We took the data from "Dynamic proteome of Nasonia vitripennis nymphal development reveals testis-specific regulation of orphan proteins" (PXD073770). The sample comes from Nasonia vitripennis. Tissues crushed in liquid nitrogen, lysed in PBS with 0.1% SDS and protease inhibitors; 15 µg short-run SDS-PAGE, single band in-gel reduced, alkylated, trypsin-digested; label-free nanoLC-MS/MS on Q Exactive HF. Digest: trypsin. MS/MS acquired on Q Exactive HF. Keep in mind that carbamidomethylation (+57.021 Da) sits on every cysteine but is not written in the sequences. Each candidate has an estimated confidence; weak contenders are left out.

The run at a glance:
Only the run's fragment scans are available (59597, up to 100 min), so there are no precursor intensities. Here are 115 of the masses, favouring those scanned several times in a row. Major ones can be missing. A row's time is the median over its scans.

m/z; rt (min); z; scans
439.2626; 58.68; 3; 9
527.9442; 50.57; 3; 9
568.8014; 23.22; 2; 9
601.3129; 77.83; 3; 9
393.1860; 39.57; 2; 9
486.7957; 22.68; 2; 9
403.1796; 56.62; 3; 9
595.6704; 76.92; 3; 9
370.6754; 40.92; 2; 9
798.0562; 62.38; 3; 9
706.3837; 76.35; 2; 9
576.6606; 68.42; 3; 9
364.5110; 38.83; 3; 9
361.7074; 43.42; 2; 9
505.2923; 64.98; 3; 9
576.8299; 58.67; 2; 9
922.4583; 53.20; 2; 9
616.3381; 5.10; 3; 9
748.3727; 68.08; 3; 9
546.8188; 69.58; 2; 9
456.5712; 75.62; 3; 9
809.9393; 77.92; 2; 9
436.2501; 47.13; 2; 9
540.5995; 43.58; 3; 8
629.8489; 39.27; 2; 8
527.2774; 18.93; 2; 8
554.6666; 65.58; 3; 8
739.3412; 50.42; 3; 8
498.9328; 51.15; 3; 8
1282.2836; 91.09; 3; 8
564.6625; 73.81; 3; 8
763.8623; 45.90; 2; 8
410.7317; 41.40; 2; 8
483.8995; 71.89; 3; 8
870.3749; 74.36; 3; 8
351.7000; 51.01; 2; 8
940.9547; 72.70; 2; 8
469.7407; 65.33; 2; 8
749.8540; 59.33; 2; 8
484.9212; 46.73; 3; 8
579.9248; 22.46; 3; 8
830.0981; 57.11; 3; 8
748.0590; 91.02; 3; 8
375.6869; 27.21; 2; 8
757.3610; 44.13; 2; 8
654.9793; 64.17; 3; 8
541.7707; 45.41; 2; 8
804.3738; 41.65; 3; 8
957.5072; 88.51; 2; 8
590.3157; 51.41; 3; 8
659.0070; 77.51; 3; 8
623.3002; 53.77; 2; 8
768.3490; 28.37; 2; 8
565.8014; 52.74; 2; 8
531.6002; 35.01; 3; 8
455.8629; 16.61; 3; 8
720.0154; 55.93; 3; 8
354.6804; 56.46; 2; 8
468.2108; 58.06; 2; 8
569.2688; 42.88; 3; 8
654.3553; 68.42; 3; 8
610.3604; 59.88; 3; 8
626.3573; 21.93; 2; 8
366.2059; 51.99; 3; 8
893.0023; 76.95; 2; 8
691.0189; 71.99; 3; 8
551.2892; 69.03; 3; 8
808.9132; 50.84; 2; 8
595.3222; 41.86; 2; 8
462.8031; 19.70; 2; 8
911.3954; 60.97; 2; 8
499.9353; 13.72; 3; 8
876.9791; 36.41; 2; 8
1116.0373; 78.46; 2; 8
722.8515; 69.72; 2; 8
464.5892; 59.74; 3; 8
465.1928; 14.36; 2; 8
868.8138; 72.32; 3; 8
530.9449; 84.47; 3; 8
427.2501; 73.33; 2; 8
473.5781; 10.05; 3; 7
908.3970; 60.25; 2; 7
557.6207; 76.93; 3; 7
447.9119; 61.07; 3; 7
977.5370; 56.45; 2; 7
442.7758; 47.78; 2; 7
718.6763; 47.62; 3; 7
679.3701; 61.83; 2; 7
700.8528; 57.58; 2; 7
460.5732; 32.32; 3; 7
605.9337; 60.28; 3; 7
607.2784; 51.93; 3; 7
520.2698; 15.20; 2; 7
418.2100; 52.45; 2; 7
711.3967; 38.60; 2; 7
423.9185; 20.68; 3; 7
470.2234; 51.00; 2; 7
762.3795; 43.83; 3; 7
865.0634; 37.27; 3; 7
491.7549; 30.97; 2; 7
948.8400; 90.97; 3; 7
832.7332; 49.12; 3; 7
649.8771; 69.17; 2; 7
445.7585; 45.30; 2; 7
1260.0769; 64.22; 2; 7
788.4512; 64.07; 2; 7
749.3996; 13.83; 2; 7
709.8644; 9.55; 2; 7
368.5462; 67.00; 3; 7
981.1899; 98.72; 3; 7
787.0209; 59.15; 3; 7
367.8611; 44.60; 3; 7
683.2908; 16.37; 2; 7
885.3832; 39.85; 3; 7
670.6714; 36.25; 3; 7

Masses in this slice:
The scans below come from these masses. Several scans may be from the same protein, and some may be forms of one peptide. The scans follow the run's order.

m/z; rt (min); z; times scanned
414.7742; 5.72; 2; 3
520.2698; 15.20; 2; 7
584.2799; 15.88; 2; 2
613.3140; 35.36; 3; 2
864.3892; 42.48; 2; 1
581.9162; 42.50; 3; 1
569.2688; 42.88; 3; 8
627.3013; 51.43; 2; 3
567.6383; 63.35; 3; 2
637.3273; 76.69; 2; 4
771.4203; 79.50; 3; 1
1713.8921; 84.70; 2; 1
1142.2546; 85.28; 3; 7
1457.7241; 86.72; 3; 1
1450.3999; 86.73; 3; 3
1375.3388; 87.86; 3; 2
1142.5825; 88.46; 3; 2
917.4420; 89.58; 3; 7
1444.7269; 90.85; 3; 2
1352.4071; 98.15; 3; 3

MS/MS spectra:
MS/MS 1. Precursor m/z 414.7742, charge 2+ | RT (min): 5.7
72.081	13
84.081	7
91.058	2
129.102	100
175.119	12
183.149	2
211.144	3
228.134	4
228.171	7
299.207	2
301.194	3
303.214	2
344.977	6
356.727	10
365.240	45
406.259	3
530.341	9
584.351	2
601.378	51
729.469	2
Assignments: y1 = 175.119; y2 = 303.214; y4 = 530.341; y5 = 601.378; y5 2+ = 301.194; y6 = 729.469; y6 2+ = 365.240; b2 = 228.171; b3 = 299.207; y5-NH3 = 584.351; y6-NH3 2+ = 356.727; b2-NH3 = 211.144; precursor-NH3 2+ = 406.259; internal NL = 228.134; imm(V) = 72.081; imm(K-NH3) = 84.081
Matches:
#1 VKANLKR (0.99)
Protein: Uncharacterized protein (A0A7M7G0T6)

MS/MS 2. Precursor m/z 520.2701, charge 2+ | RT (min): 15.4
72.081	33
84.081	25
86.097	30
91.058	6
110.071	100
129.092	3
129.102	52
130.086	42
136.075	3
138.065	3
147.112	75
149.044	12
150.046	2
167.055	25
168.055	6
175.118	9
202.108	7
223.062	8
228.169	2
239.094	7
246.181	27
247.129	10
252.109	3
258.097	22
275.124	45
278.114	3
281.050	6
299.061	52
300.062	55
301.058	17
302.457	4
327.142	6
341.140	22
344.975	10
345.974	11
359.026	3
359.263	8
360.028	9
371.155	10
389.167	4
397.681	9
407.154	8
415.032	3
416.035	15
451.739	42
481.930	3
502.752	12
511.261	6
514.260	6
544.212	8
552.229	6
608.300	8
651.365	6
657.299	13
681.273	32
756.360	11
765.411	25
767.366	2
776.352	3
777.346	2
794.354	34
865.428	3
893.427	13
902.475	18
Assignments: y1 = 147.112; y2 = 246.181; y3 = 359.263; y5 = 651.365; y6 = 765.411; y7 = 902.475; y7 2+ = 451.739; b2 = 275.124; b3 = 389.167; b4 = 552.229; b5 = 681.273; b5 2+ = 341.140; b6 = 794.354; b6 2+ = 397.681; b7 = 893.427; y1-H2O = 129.102; y1-NH3 = 130.086; y2-H2O = 228.169; b3-H2O = 371.155; b6-H2O = 776.352; a2 = 247.129; a7 = 865.428; precursor-H2O 2+ = 511.261; internal HN = 252.109; internal NY = 278.114; internal NYE = 407.154; internal HNYE = 544.212; imm(V) = 72.081; imm(K-NH3) = 84.081; imm(L/I) = 86.097; imm(H) = 110.071; imm(Y) = 136.075
Matches:
#1 HHNYELVK (0.99)
Protein: Uncharacterized protein (A0A7M7G0T6)

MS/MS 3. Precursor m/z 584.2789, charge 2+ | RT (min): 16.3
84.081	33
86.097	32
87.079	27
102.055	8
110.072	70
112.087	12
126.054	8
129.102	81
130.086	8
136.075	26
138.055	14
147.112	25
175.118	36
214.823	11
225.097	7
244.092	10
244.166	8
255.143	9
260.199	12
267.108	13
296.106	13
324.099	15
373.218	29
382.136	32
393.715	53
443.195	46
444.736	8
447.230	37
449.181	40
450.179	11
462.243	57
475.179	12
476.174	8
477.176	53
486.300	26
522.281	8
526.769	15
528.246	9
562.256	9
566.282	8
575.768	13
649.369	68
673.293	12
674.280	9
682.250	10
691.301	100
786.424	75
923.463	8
Assignments: y1 = 175.118; y3 = 373.218; y4 = 486.300; y5 = 649.369; y6 = 786.424; y6 2+ = 393.715; y7 2+ = 462.243; y8 2+ = 526.769; b3 = 382.136; b5 = 682.250; y2-NH3 = 255.143; precursor-NH3 2+ = 575.768; internal EH = 267.108; imm(L/I) = 86.097; imm(E) = 102.055; imm(H) = 110.072; imm(R-NH3) = 112.087; imm(Y) = 136.075
Matches:
#1 DEHHYITPR (0.99)
Protein: Uncharacterized protein (A0A7M7G0T6)

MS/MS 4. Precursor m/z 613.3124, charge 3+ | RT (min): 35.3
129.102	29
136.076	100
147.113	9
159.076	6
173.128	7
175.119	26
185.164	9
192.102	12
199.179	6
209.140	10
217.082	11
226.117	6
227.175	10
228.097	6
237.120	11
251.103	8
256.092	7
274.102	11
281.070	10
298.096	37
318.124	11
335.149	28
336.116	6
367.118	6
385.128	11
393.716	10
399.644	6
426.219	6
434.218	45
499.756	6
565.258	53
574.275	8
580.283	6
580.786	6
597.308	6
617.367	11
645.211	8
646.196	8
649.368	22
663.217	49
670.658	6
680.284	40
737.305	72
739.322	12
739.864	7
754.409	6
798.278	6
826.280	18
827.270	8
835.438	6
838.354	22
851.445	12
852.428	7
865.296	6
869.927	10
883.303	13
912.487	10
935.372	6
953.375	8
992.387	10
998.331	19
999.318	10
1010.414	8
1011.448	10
Assignments: y1 = 175.119; y5 = 649.368; y6 2+ = 393.716; y14 2+ = 869.927; y14 3+ = 580.283; imm(Y) = 136.076
Matches:
#1 VNFPGRDEHHYITPR (0.45)
Protein: Uncharacterized protein (A0A7M7G0T6), if the peptide is right

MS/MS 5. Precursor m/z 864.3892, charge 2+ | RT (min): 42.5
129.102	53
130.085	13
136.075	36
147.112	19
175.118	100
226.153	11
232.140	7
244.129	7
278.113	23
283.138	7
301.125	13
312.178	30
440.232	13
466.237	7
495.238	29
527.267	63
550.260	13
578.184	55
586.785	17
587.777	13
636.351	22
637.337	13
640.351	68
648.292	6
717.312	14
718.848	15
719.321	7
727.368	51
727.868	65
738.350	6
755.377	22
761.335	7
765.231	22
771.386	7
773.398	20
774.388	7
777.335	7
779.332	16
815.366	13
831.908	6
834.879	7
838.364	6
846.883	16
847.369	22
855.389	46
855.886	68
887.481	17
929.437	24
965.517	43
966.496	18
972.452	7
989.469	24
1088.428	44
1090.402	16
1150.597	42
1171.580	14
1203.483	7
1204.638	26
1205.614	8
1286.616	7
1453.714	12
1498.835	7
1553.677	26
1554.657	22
Assignments: y1 = 175.118; y2 = 312.178; y3 = 440.232; y4 = 527.267; y5 = 640.351; y6 = 755.377; y8 = 965.517; y10 = 1150.597; b2 = 278.113; b4 = 578.184; b9 = 1088.428; b13 2+ = 777.335; y6-NH3 = 738.350; precursor-H2O 2+ = 855.389; internal GQP = 283.138; internal ISQH = 466.237; imm(Y) = 136.075; precursor-H2O 2+ M+1 = 855.886
Matches:
#1 YNYDGQPIDISQHR with a sodium ion in place of a proton (+21.982 Da) (unlocalised) (0.90)
Protein: Uncharacterized protein (A0A7M7G0T6)

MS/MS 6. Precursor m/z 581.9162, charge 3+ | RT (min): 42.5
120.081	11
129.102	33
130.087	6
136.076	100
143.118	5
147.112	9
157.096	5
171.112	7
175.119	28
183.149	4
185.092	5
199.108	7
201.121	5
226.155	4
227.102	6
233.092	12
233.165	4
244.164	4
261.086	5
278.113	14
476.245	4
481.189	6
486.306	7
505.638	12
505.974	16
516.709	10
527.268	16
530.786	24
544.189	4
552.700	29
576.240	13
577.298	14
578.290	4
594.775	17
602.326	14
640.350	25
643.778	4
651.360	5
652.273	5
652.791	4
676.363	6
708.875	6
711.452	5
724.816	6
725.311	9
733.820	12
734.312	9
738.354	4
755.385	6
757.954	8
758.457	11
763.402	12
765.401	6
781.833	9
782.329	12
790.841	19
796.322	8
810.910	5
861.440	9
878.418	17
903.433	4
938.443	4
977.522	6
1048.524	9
Assignments: y1 = 175.119; y4 = 527.268; y5 = 640.350; y10 2+ = 594.775; y12 2+ = 733.820; y13 2+ = 790.841; b2 = 278.113; y11-NH3 2+ = 643.778; y12-H2O 2+ = 724.816; y12-NH3 2+ = 725.311; y13-H2O 2+ = 781.833; y13-NH3 2+ = 782.329; b2-NH3 = 261.086; precursor-NH3 3+ = 576.240; internal IS = 201.121; imm(Y) = 136.076
Matches:
#1 YNYDGQPIDISQHR with a calcium ion in place of two protons (+37.947 Da); the site is not settled (0.40)
Protein: Uncharacterized protein (A0A7M7G0T6), if the peptide is right

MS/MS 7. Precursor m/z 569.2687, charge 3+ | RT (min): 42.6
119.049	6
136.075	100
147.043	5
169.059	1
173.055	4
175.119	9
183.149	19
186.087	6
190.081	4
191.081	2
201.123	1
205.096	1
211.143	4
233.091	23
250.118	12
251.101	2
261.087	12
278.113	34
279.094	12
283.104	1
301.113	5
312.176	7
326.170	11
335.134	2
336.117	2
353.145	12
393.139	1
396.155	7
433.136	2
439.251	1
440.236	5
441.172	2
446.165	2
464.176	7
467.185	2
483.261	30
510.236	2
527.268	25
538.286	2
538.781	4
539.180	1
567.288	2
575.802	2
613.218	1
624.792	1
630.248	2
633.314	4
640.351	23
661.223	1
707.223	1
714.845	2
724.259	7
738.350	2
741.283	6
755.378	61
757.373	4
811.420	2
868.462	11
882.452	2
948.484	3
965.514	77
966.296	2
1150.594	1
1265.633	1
Against scan 5, the neutral mass is about 21.98 Da lighter. Recurring here: scan 5's y1, y2, y3, y4, y5, y6, y8 and y10.
Assignments: y1 = 175.119; y2 = 312.176; y3 = 440.236; y4 = 527.268; y5 = 640.351; y6 = 755.378; y7 = 868.462; y8 = 965.514; y8 2+ = 483.261; y10 = 1150.594; y10 2+ = 575.802; y11 2+ = 633.314; y12 2+ = 714.845; b2 = 278.113; b3 = 441.172; b5 = 613.218; b6 = 741.283; y4-NH3 = 510.236; y6-NH3 = 738.350; y8-NH3 = 948.484; y9-H2O 2+ = 538.286; y9-NH3 2+ = 538.781; y10-NH3 2+ = 567.288; b2-NH3 = 261.087; b4-NH3 = 539.180; b6-NH3 = 724.259; a2 = 250.118; internal DG = 173.055; internal PI-CO = 183.149; internal GQ = 186.087; internal IS = 201.123; internal PI = 211.143; internal DGQ = 301.113; internal PID = 326.170; internal YDG = 336.117; internal NYD = 393.139; internal PIDI = 439.251; internal YDGQ = 464.176; imm(Y) = 136.075
Matches:
#1 YNYDGQPIDISQHR (0.99)
Protein: Uncharacterized protein (A0A7M7G0T6)

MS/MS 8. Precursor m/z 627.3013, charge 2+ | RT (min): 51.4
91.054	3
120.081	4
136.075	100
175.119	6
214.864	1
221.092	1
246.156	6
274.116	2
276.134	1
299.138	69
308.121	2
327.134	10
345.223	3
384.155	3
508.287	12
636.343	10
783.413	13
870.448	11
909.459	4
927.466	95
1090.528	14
Assignments: y1 = 175.119; y2 = 246.156; y3 = 345.223; y4 = 508.287; y5 = 636.343; y6 = 783.413; y7 = 870.448; y8 = 927.466; y9 = 1090.528; b2 = 327.134; b3 = 384.155; y8-H2O = 909.459; a2 = 299.138; internal YG = 221.092; internal FQ = 276.134; internal YGS = 308.121; imm(F) = 120.081; imm(Y) = 136.075
Matches:
#1 YYGSFQYVAR (0.99)
Protein: Uncharacterized protein (A0A7M7G0T6)

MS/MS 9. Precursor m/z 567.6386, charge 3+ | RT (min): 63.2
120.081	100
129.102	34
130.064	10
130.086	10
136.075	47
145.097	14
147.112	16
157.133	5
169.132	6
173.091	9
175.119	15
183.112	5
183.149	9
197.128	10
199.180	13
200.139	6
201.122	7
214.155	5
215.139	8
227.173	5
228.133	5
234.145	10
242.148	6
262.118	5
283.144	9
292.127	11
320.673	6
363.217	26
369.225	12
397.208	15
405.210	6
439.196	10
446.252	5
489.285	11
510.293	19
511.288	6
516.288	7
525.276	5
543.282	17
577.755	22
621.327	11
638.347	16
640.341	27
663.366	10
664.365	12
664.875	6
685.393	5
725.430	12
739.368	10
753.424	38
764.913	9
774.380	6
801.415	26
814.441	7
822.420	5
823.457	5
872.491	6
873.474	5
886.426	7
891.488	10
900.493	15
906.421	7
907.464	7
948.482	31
Assignments: y1 = 147.112; y2 = 234.145; y3 = 397.208; y4 = 510.293; y5 = 638.347; y6 = 801.415; y7 = 948.482; y12 2+ = 764.913; b2 = 173.091; b5 = 543.282; b6 = 640.341; b6 2+ = 320.673; b7 = 753.424; b8 = 900.493; y1-H2O = 129.102; y1-NH3 = 130.086; y5-NH3 = 621.327; b5-H2O = 525.276; a2 = 145.097; a7 = 725.430; internal QL-CO = 214.155; internal QL = 242.148; internal YQ = 292.127; internal YQL = 405.210; internal FYQ = 439.196; imm(F) = 120.081; imm(Y) = 136.075
Matches:
#1 TAVRDPIFYQLYSK (0.99)
Protein: Uncharacterized protein (A0A7M7G0T6)

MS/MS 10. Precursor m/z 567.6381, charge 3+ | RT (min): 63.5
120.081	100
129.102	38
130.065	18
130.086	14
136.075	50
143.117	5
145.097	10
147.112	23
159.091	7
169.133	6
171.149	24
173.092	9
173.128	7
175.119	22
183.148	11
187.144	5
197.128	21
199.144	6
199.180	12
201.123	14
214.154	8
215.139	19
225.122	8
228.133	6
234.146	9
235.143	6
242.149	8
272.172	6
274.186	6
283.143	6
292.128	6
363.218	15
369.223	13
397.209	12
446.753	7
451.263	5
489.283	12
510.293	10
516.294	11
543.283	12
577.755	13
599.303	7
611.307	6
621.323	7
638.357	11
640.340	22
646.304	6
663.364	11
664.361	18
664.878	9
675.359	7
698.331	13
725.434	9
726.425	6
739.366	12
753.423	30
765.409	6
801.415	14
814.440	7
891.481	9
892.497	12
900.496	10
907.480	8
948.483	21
Same precursor as scan 9 and at about the same time. Recurring here: that scan's b8, y1, y2, y3, y4, y5, y6 and y7.
Assignments: y1 = 147.112; y2 = 234.146; y3 = 397.209; y4 = 510.293; y5 = 638.357; y6 = 801.415; y7 = 948.483; b2 = 173.092; b5 = 543.283; b6 = 640.340; b7 = 753.423; b8 = 900.496; y1-H2O = 129.102; y1-NH3 = 130.086; y5-NH3 = 621.323; a2 = 145.097; a7 = 725.434; internal QL-CO = 214.154; internal QL = 242.149; internal YQ = 292.128; imm(F) = 120.081; imm(Y) = 136.075
Matches:
#1 TAVRDPIFYQLYSK (0.99)
Protein: Uncharacterized protein (A0A7M7G0T6)

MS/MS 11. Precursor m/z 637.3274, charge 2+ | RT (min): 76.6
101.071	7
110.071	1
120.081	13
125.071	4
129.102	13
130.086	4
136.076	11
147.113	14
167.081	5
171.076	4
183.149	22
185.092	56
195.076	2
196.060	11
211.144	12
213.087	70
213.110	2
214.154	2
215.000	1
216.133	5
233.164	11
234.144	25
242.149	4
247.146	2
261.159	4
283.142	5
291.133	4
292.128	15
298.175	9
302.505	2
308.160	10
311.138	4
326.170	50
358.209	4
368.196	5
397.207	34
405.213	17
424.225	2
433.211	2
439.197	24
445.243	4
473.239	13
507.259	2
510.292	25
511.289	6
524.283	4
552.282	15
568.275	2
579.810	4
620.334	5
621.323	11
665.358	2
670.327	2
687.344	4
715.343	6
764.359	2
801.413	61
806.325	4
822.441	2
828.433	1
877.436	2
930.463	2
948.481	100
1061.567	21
Compared with scan 10, this peptide measures about 427.25 Da lighter. Shared peaks include scan 10's y1, y2, y3, y4, y6 and y7. Moved by the same mass: that scan's b6 to 213.087 (b2 here), b7 to 326.170 (b3 here), b8 to 473.239 (b4 here).
Assignments: y1 = 147.113; y2 = 234.144; y3 = 397.207; y4 = 510.292; y6 = 801.413; y7 = 948.481; y8 = 1061.567; y9 2+ = 579.810; b2 = 213.087; b3 = 326.170; b4 = 473.239; b6 = 764.359; b7 = 877.436; y1-H2O = 129.102; y1-NH3 = 130.086; y2-H2O = 216.133; y5-H2O = 620.334; y5-NH3 = 621.323; y7-H2O = 930.463; b2-H2O = 195.076; b3-H2O = 308.160; a2 = 185.092; a3 = 298.175; a4 = 445.243; internal PI-CO = 183.149; internal PI = 211.144; internal QL-CO = 214.154; internal IF-CO = 233.164; internal QL = 242.149; internal IF = 261.159; internal FY-CO = 283.142; internal YQ = 292.128; internal FY = 311.138; internal YQL = 405.213; internal IFY = 424.225; internal FYQ = 439.197; internal IFYQ = 552.282; internal YQLY = 568.275; imm(Q) = 101.071; imm(F) = 120.081; imm(Y) = 136.076
Matches:
#1 DPIFYQLYSK (0.99)
Protein: Uncharacterized protein (A0A7M7G0T6)

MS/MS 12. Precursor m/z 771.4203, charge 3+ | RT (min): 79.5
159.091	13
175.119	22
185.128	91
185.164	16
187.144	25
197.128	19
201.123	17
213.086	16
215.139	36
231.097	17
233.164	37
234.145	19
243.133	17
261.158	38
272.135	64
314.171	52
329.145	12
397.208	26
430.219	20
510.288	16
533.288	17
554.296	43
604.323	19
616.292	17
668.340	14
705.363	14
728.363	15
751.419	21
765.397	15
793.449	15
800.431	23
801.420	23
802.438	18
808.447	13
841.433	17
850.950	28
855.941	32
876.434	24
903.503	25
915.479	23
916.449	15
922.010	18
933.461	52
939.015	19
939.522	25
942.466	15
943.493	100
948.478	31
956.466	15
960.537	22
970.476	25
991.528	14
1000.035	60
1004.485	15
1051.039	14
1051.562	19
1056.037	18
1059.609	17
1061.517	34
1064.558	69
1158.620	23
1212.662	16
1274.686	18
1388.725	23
Against scan 9, the neutral mass is about 611.35 Da heavier. Recurring here: that scan's y2, y3, y4, y6 and y7.
Assignments: y2 = 234.145; y3 = 397.208; y4 = 510.288; y6 = 801.420; y7 = 948.478; y9 = 1158.620; y13 2+ = 800.431; y14 2+ = 850.950; y16 2+ = 943.493; y17 2+ = 1000.035; y18 2+ = 1064.558; b2 = 185.128; b3 = 314.171; y17-NH3 2+ = 991.528; y18-NH3 2+ = 1056.037
Matches:
#1 ALELGQTAVRDPIFYQLYSK (0.99)
Protein: Uncharacterized protein (A0A7M7G0T6)

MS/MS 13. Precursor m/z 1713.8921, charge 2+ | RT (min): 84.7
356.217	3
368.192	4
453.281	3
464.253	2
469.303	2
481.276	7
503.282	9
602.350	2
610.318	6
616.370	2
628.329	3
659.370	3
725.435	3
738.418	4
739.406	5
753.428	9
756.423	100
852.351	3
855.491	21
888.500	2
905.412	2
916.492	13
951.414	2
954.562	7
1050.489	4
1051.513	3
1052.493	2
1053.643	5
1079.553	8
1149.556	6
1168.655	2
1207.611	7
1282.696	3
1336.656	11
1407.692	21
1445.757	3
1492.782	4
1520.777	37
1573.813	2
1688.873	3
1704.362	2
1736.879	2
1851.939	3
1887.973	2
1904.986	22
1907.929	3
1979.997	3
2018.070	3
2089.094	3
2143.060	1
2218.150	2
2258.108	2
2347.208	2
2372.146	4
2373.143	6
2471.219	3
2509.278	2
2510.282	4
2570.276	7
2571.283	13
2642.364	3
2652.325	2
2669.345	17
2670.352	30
Assignments: y4 = 503.282; y5 = 602.350; y6 = 659.370; y7 = 756.423; y8 = 855.491; y9 = 954.562; y10 = 1053.643; y11 = 1168.655; y12 = 1282.696; y13 = 1445.757; y14 = 1573.813; y15 = 1736.879; y17 = 1904.986; y18 = 2018.070; y19 = 2089.094; y20 = 2218.150; y22 = 2509.278; b3 = 356.217; b4 = 469.303; b5 = 616.370; b6 = 753.428; b7 = 916.492; b8 = 1079.553; b9 = 1207.611; b10 = 1336.656; b11 = 1407.692; b12 = 1520.777; b14 = 1688.873; b15 = 1851.939; b16 = 1979.997; b17 = 2143.060; b19 = 2372.146; b20 = 2471.219; b21 = 2570.276; b22 = 2669.345; y7-H2O = 738.418; y7-NH3 = 739.406; y17-NH3 = 1887.973; b22-NH3 = 2652.325; a6 = 725.435; a7 = 888.500; a12 = 1492.782; precursor-NH3 2+ = 1704.362; internal PGVN = 368.192; internal PGVNI = 481.276; internal PGVNIE = 610.318; b19 M+1 = 2373.143; y22 M+1 = 2510.282; b21 M+1 = 2571.283; b22 M+1 = 2670.352
Matches:
#1 IIELFHYYQEALPAYQYNDVVVPGVNIEK via the M+2 peak (0.99)
Protein: Uncharacterized protein (A0A7M7G0T6)

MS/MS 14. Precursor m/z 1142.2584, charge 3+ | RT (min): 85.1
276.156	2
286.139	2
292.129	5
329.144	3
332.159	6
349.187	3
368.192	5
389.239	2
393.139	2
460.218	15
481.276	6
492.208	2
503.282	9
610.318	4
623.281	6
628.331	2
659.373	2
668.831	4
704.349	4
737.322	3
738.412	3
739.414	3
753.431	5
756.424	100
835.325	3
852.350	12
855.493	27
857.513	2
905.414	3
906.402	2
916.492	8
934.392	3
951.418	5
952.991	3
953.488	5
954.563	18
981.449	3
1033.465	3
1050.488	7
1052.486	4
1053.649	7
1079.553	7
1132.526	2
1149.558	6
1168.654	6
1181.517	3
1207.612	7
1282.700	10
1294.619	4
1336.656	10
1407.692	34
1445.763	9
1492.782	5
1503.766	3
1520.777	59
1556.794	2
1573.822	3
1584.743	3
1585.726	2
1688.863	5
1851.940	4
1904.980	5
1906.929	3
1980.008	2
Assignments: y2 = 276.156; y3 = 389.239; y4 = 503.282; y6 = 659.373; y7 = 756.424; y8 = 855.493; y9 = 954.563; y11 = 1168.654; y12 = 1282.700; y13 = 1445.763; y14 = 1573.822; y17 = 1904.980; y17 2+ = 952.991; b6 = 753.431; b7 = 916.492; b8 = 1079.553; b9 = 1207.612; b10 = 1336.656; b10 2+ = 668.831; b11 = 1407.692; b11 2+ = 704.349; b12 = 1520.777; b14 = 1688.863; b15 = 1851.940; b16 = 1980.008; y7-H2O = 738.412; y14-NH3 = 1556.794; b12-NH3 = 1503.766; a12 = 1492.782; internal YQ = 292.129; internal QEA = 329.144; internal PAY = 332.159; internal PGVN = 368.192; internal YND = 393.139; internal PAYQ = 460.218; internal PGVNI = 481.276; internal YQEA = 492.208; internal PGVNIE = 610.318; internal PAYQY = 623.281; internal PAYQYN = 737.322; y17 2+ M+1 = 953.488
Matches:
#1 IIELFHYYQEALPAYQYNDVVVPGVNIEK (0.99)
Protein: Uncharacterized protein (A0A7M7G0T6)

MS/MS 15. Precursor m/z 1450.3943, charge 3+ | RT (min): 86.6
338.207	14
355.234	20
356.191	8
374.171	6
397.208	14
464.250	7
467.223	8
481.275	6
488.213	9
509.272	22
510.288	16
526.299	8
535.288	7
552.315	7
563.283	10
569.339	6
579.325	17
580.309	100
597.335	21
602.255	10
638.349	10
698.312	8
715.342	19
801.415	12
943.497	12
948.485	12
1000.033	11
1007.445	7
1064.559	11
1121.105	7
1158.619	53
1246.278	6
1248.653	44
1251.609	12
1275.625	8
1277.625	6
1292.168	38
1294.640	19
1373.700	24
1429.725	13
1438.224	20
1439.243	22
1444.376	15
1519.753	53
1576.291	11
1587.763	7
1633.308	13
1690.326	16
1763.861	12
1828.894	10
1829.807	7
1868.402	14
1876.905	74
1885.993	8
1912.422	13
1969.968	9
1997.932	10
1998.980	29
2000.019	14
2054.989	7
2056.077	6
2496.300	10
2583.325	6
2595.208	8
Relative to scan 12, the neutral mass is about 2036.92 Da heavier. The peaks in common include that scan's y3, y4, y6, y7, y9, y16 2+, y17 2+ and y18 2+.
Assignments: y3 = 397.208; y4 = 510.288; y5 = 638.349; y6 = 801.415; y7 = 948.485; y9 = 1158.619; y11 = 1429.725; y16 = 1885.993; y16 2+ = 943.497; y17 2+ = 1000.033; y18 2+ = 1064.559; y19 2+ = 1121.105; y22 = 2496.300; y22 2+ = 1248.653; y23 = 2583.325; y23 2+ = 1292.168; y24 2+ = 1373.700; y25 2+ = 1438.224; y26 2+ = 1519.753; y27 2+ = 1576.291; y28 2+ = 1633.308; y29 2+ = 1690.326; y30 2+ = 1763.861; y32 2+ = 1876.905; y33 2+ = 1912.422; b3 = 355.234; b5 = 526.299; b6 = 597.335; y32-NH3 2+ = 1868.402; b3-NH3 = 338.207; b5-NH3 = 509.272; b6-H2O = 579.325; b6-NH3 = 580.309; b12-NH3 = 1294.640; b29-NH3 2+ = 1587.763; a6 = 569.339; precursor-H2O 3+ = 1444.376; internal LGNA = 356.191; internal PEF = 374.171; internal PEFN = 488.213; internal PEFNN = 602.255; internal PEFNNI = 715.342
Matches:
#1 QLLGNAPEFNNIYEYSPSALELGQTAVRDPIFYQLYSK (0.99)
Protein: Uncharacterized protein (A0A7M7G0T6)

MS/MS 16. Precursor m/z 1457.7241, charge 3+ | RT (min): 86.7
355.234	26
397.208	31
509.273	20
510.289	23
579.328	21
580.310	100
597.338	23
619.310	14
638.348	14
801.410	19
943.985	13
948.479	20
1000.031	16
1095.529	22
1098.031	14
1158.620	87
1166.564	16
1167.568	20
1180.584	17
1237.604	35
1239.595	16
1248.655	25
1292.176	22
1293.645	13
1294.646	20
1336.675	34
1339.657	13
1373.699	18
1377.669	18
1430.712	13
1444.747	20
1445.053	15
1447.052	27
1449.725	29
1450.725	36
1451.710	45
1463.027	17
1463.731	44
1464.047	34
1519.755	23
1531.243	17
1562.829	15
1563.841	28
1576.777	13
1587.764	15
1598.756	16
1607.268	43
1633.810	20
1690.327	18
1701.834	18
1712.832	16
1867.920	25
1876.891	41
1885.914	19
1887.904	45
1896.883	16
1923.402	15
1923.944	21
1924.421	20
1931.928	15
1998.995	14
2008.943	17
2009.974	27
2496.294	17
Assignments: y3 = 397.208; y4 = 510.289; y5 = 638.348; y6 = 801.410; y7 = 948.479; y9 = 1158.620; y17 2+ = 1000.031; y22 = 2496.294; y22 2+ = 1248.655; y23 2+ = 1292.176; y24 2+ = 1373.699; y26 2+ = 1519.755; y29 2+ = 1690.327; y32 2+ = 1887.904; y33 2+ = 1923.402; y35 2+ = 2008.943; b3 = 355.234; b6 = 597.338; b29 2+ = 1607.268; b5-NH3 = 509.273; b6-H2O = 579.328; b6-NH3 = 580.310; b29-NH3 2+ = 1598.756; precursor-H2O 3+ = 1451.710
Matches:
#1 QLLGNAPEFNNIYEYSPSALELGQTAVRDPIFYQLYSK + a sodium ion in place of a proton (+21.982 Da) (site open) (0.40)
Protein: Uncharacterized protein (A0A7M7G0T6), if the peptide is right

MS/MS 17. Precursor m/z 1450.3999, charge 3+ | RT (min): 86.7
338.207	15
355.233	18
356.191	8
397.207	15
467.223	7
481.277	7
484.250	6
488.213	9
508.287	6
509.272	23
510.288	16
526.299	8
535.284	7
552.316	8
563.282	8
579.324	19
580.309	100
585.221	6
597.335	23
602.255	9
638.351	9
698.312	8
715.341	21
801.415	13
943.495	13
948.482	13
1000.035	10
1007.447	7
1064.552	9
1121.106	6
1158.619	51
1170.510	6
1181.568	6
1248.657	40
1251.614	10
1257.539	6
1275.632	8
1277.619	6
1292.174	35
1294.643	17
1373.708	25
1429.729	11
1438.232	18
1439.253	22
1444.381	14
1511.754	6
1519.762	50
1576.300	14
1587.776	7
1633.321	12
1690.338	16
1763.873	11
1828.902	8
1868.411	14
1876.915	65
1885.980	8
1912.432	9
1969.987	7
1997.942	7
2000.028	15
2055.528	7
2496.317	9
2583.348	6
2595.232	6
Same precursor as scan 15 and at about the same time. The peaks in common include that scan's y25 2+, y26 2+, y27 2+, y28 2+, y29 2+, y30 2+, y32 2+ and y33 2+.
Assignments: y3 = 397.207; y4 = 510.288; y5 = 638.351; y6 = 801.415; y7 = 948.482; y9 = 1158.619; y11 = 1429.729; y16 = 1885.980; y16 2+ = 943.495; y17 2+ = 1000.035; y18 2+ = 1064.552; y19 2+ = 1121.106; y22 = 2496.317; y22 2+ = 1248.657; y23 = 2583.348; y23 2+ = 1292.174; y24 2+ = 1373.708; y25 2+ = 1438.232; y26 2+ = 1519.762; y27 2+ = 1576.300; y28 2+ = 1633.321; y29 2+ = 1690.338; y30 2+ = 1763.873; y32 2+ = 1876.915; y33 2+ = 1912.432; b3 = 355.233; b5 = 526.299; b6 = 597.335; y32-NH3 2+ = 1868.411; b3-NH3 = 338.207; b5-H2O = 508.287; b5-NH3 = 509.272; b6-H2O = 579.324; b6-NH3 = 580.309; b11-NH3 = 1181.568; b12-NH3 = 1294.643; b29-NH3 2+ = 1587.776; precursor-H2O 3+ = 1444.381; internal LGNA = 356.191; internal PEFN = 488.213; internal PEFNN = 602.255; internal PEFNNI = 715.341
Matches:
#1 QLLGNAPEFNNIYEYSPSALELGQTAVRDPIFYQLYSK (0.99)
Protein: Uncharacterized protein (A0A7M7G0T6)

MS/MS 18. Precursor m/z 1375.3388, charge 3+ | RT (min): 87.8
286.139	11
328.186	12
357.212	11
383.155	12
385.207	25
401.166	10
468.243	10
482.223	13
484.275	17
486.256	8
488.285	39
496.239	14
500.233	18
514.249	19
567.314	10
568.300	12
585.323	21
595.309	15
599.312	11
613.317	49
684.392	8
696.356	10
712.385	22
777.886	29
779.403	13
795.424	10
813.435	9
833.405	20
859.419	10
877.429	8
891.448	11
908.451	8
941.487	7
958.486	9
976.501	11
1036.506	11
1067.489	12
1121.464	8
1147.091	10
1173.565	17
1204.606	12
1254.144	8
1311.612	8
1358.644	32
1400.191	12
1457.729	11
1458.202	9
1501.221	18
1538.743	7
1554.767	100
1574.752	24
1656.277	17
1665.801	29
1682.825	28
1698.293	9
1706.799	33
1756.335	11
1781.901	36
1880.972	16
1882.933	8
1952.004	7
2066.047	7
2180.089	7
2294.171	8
Assignments: y4 = 488.285; y6 = 779.403; y7 = 908.451; y8 = 1036.506; y9 = 1173.565; y11 = 1358.644; y12 = 1457.729; y13 = 1554.767; y13 2+ = 777.886; y14 = 1682.825; y15 = 1781.901; y15 2+ = 891.448; y16 = 1880.972; y17 = 1952.004; y18 = 2066.047; y19 = 2180.089; y20 2+ = 1147.091; y21 2+ = 1204.606; y22 2+ = 1254.144; y24 2+ = 1400.191; y26 2+ = 1501.221; y27 2+ = 1574.752; y28 2+ = 1656.277; y29 2+ = 1706.799; y30 2+ = 1756.335; b3 = 328.186; b4 = 385.207; b5 = 500.233; b6 = 613.317; b7 = 712.385; b8 = 813.435; b9 = 976.501; y5-NH3 = 599.312; y14-NH3 = 1665.801; y14-NH3 2+ = 833.405; y29-NH3 2+ = 1698.293; b5-H2O = 482.223; b6-H2O = 595.309; b8-H2O = 795.424; b9-H2O = 958.486; a4 = 357.212; a6 = 585.323; a7 = 684.392; internal EVG = 286.139; internal EVGD = 401.166
Matches:
#1 VEVGDLVTYFSDYEVDLNNAVVQPVGQHQEYQPFPK (0.99)
Protein: Uncharacterized protein (A0A7M7G0T6)

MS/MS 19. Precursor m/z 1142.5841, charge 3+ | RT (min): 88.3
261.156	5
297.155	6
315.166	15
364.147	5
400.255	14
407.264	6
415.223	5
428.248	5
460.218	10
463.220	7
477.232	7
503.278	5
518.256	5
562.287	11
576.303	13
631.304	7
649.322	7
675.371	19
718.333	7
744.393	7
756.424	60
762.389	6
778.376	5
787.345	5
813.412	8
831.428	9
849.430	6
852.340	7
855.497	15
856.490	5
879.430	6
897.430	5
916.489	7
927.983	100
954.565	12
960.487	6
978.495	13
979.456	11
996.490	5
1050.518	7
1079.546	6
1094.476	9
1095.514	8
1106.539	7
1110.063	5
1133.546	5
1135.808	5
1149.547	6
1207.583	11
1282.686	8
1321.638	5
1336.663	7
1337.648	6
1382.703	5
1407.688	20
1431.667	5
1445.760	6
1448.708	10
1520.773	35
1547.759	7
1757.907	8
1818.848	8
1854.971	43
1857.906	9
Assignments: y4 = 503.278; y7 = 756.424; y8 = 855.497; y8 2+ = 428.248; y9 = 954.565; y12 = 1282.686; y13 = 1445.760; b7 = 916.489; b8 = 1079.546; b10 = 1336.663; b11 = 1407.688; b12 = 1520.773; internal PAYQ = 460.218
Matches:
#1 IIELFHYYQEALPAYQYNDVVVPGVNIEK via the M+1 peak (0.55)
#2 IIELFHYYQEALPAYQ[Deamidated]YNDVVVPGVNIEK (0.30)
Either deamidation, or the instrument picked a heavier isotope.
Protein: Uncharacterized protein (A0A7M7G0T6)

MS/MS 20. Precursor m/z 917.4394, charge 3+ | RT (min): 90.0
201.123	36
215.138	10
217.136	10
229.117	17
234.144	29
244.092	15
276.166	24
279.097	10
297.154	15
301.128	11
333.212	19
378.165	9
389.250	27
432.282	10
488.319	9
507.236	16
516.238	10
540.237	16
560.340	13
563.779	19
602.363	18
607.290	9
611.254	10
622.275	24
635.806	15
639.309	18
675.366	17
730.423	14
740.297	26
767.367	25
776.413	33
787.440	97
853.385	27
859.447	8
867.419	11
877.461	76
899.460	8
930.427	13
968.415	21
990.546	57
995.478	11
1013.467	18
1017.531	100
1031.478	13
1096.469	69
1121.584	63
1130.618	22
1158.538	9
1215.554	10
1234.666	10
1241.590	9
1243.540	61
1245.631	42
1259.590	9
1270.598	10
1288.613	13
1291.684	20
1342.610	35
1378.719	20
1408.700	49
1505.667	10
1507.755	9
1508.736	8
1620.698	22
Assignments: y2 = 276.166; y3 = 389.250; y4 = 488.319; y5 = 602.363; y6 = 730.423; y7 = 787.440; y9 = 1017.531; y10 = 1130.618; y11 = 1245.631; y12 = 1408.700; y13 = 1507.755; b2 = 301.128; b4 = 611.254; b5 = 740.297; b6 = 853.385; b7 = 968.415; b8 = 1096.469; b9 = 1243.540; b9 2+ = 622.275; b10 = 1342.610; b11 = 1505.667; b12 = 1620.698; b21 2+ = 1288.613; y8-NH3 = 899.460; internal LD-CO = 201.123; internal IT = 215.138; internal LD = 229.117; internal DQ = 244.092; internal YD = 279.097; internal VYD = 378.165
Matches:
#1 HYFYELDQFVYDITEGQNVITR (0.99)
Protein: Uncharacterized protein (A0A7M7G0T6)

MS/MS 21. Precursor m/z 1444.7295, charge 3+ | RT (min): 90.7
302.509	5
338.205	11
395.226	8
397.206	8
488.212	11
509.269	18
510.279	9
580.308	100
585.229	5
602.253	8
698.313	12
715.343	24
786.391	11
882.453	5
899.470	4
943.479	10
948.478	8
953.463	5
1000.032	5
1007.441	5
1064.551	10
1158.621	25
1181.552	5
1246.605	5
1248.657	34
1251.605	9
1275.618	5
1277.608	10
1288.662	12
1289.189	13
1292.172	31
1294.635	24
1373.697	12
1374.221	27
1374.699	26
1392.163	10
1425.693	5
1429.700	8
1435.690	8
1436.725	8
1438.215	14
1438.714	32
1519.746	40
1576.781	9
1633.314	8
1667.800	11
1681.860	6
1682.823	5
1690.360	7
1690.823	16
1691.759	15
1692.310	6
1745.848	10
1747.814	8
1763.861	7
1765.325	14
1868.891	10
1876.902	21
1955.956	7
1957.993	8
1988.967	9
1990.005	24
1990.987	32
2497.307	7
Relative to scan 15, this peptide measures about 16.99 Da lighter. Shared peaks include scan 15's y23 2+, y24 2+, y25 2+, y26 2+, y28 2+, y29 2+, y30 2+ and y32 2+.
Assignments: y3 = 397.206; y7 = 948.478; y9 = 1158.621; y16 2+ = 943.479; y17 2+ = 1000.032; y18 2+ = 1064.551; y22 2+ = 1248.657; y23 2+ = 1292.172; y24 2+ = 1373.697; y25 2+ = 1438.215; y26 2+ = 1519.746; y28 2+ = 1633.314; y29 2+ = 1690.360; y30 2+ = 1763.861; y32 2+ = 1876.902; b3 = 338.205; b4 = 395.226; b5 = 509.269; b6 = 580.308; b9 = 953.463; b11 = 1181.552; b12 = 1294.635; y25-NH3 2+ = 1429.700; y35-H2O 2+ = 1988.967; b12-NH3 = 1277.608; precursor-H2O 3+ = 1438.714; internal PEFN = 488.212; internal PEFNN = 602.253
Matches:
#1 [Gln->pyro-Glu]-QLLGNAPEFNNIYEYSPSALELGQTAVRDPIFYQLYSK (0.90)
Protein: Uncharacterized protein (A0A7M7G0T6)

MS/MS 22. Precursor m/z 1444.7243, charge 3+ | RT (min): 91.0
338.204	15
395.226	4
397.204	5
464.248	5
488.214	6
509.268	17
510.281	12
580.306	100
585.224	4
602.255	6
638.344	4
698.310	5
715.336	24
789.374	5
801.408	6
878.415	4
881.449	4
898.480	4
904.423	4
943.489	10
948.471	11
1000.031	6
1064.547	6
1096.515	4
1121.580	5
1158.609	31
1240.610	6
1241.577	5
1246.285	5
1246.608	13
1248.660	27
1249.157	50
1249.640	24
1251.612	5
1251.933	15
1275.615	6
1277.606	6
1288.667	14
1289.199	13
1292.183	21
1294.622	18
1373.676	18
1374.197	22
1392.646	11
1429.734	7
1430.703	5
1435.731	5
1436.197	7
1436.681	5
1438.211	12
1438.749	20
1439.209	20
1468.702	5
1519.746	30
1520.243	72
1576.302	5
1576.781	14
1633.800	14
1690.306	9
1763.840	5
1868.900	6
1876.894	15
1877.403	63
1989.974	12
Same precursor as scan 21 and at about the same time. The peaks in common include scan 21's y18 2+, y22 2+, y23 2+, y24 2+, y25 2+, y26 2+, y30 2+ and y32 2+.
Assignments: y3 = 397.204; y4 = 510.281; y5 = 638.344; y6 = 801.408; y7 = 948.471; y9 = 1158.609; y11 = 1429.734; y16 2+ = 943.489; y17 2+ = 1000.031; y18 2+ = 1064.547; y22 2+ = 1248.660; y23 2+ = 1292.183; y24 2+ = 1373.676; y25 2+ = 1438.211; y26 2+ = 1519.746; y27 2+ = 1576.302; y29 2+ = 1690.306; y30 2+ = 1763.840; y32 2+ = 1876.894; b3 = 338.204; b4 = 395.226; b5 = 509.268; b6 = 580.306; b12 = 1294.622; b8-NH3 = 789.374; b12-NH3 = 1277.606; internal PEFN = 488.214; internal PEFNN = 602.255; internal PEFNNI = 715.336; y22 2+ M+1 = 1249.157; y26 2+ M+1 = 1520.243; y32 2+ M+1 = 1877.403
Matches:
#1 [Gln->pyro-Glu]-QLLGNAPEFNNIYEYSPSALELGQTAVRDPIFYQLYSK (0.90)
Protein: Uncharacterized protein (A0A7M7G0T6)

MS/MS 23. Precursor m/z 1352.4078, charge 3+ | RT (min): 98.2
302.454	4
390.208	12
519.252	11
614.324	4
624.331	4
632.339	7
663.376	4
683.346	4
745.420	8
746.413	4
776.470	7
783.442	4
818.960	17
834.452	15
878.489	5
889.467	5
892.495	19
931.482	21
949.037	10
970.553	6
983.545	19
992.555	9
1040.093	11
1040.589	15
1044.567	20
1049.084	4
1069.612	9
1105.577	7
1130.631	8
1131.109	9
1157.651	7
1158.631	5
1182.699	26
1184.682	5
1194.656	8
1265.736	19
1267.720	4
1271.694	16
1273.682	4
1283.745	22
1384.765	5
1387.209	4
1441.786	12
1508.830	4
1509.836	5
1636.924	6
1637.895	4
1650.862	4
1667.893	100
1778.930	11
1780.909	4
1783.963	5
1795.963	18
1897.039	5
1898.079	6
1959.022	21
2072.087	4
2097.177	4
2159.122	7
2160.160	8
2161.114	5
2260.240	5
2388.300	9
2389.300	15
Assignments: y4 = 390.208; y5 = 519.252; y6 = 632.339; y7 = 745.420; y9 = 931.482; y10 = 1044.567; y11 = 1157.651; y12 = 1271.694; y13 = 1384.765; y14 = 1441.786; y16 = 1667.893; y16 2+ = 834.452; y17 = 1795.963; y18 = 1959.022; y19 = 2072.087; y20 = 2159.122; b6 = 663.376; b7 = 776.470; b9 = 970.553; b10 = 1069.612; b11 = 1182.699; b12 = 1283.745; b15 2+ = 783.442; b16 = 1636.924; b16 2+ = 818.960; b17 = 1783.963; b17 2+ = 892.495; b18 = 1897.039; b18 2+ = 949.037; b19 2+ = 992.555; b20 = 2097.177; b20 2+ = 1049.084; b21 = 2260.240; b21 2+ = 1130.631; b22 = 2388.300; b22 2+ = 1194.656; y6-H2O = 614.324; y16-NH3 = 1650.862; y17-NH3 = 1778.930; y17-H2O 2+ = 889.467; b12-H2O = 1265.736; b14-NH3 2+ = 746.413; b19-H2O 2+ = 983.545; b20-H2O 2+ = 1040.093; b20-NH3 2+ = 1040.589; internal PEGLNI = 624.331; b22 M+1 = 2389.300
Matches:
#1 ILDAIHLGHVITPQGAFLSLYQPEGLNILGELIEGTGR (0.99)
Protein: Uncharacterized protein (A0A7M7G0T6)

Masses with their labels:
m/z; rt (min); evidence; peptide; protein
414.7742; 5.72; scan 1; VKANLKR; Uncharacterized protein (A0A7M7G0T6)
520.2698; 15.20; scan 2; HHNYELVK; Uncharacterized protein (A0A7M7G0T6)
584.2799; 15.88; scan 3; DEHHYITPR; Uncharacterized protein (A0A7M7G0T6)
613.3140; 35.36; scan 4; VNFPGRDEHHYITPR (only a guess); Uncharacterized protein (A0A7M7G0T6), if the peptide is right
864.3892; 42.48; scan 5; YNYDGQPIDISQHR with a sodium ion in place of a proton (+21.982 Da); the site is not settled; Uncharacterized protein (A0A7M7G0T6)
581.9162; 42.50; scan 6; YNYDGQPIDISQHR + a calcium ion in place of two protons (+37.947 Da) (site open) (only a guess); Uncharacterized protein (A0A7M7G0T6), if the peptide is right
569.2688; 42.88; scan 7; YNYDGQPIDISQHR; Uncharacterized protein (A0A7M7G0T6)
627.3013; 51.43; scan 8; YYGSFQYVAR; Uncharacterized protein (A0A7M7G0T6)
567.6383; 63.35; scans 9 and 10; TAVRDPIFYQLYSK; Uncharacterized protein (A0A7M7G0T6)
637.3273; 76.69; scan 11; DPIFYQLYSK; Uncharacterized protein (A0A7M7G0T6)
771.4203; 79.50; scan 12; ALELGQTAVRDPIFYQLYSK; Uncharacterized protein (A0A7M7G0T6)
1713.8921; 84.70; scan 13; IIELFHYYQEALPAYQYNDVVVPGVNIEK via the M+2 peak; Uncharacterized protein (A0A7M7G0T6)
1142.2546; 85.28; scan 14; IIELFHYYQEALPAYQYNDVVVPGVNIEK; Uncharacterized protein (A0A7M7G0T6)
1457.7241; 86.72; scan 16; QLLGNAPEFNNIYEYSPSALELGQTAVRDPIFYQLYSK with a sodium ion in place of a proton (+21.982 Da) (unlocalised) (only a guess); Uncharacterized protein (A0A7M7G0T6), if the peptide is right
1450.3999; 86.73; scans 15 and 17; QLLGNAPEFNNIYEYSPSALELGQTAVRDPIFYQLYSK; Uncharacterized protein (A0A7M7G0T6)
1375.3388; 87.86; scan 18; VEVGDLVTYFSDYEVDLNNAVVQPVGQHQEYQPFPK; Uncharacterized protein (A0A7M7G0T6)
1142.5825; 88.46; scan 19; IIELFHYYQEALPAYQYNDVVVPGVNIEK via the M+1 peak (uncertain); Uncharacterized protein (A0A7M7G0T6)
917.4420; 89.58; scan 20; HYFYELDQFVYDITEGQNVITR; Uncharacterized protein (A0A7M7G0T6)
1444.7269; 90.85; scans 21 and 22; [Gln->pyro-Glu]-QLLGNAPEFNNIYEYSPSALELGQTAVRDPIFYQLYSK; Uncharacterized protein (A0A7M7G0T6)
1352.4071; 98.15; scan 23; ILDAIHLGHVITPQGAFLSLYQPEGLNILGELIEGTGR; Uncharacterized protein (A0A7M7G0T6)

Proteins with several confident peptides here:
- Scans 1, 2, 3, 5, 7, 8, 9, 10, 11, 12, 13, 14, 15, 17, 18, 19, 20, 21, 22 and 23: 13 peptides of Uncharacterized protein (A0A7M7G0T6). These scans cover residues 319-335, 344-381, 387-506 and 537-572 of its 877 residues. Scans 4, 6 and 16 may belong here too.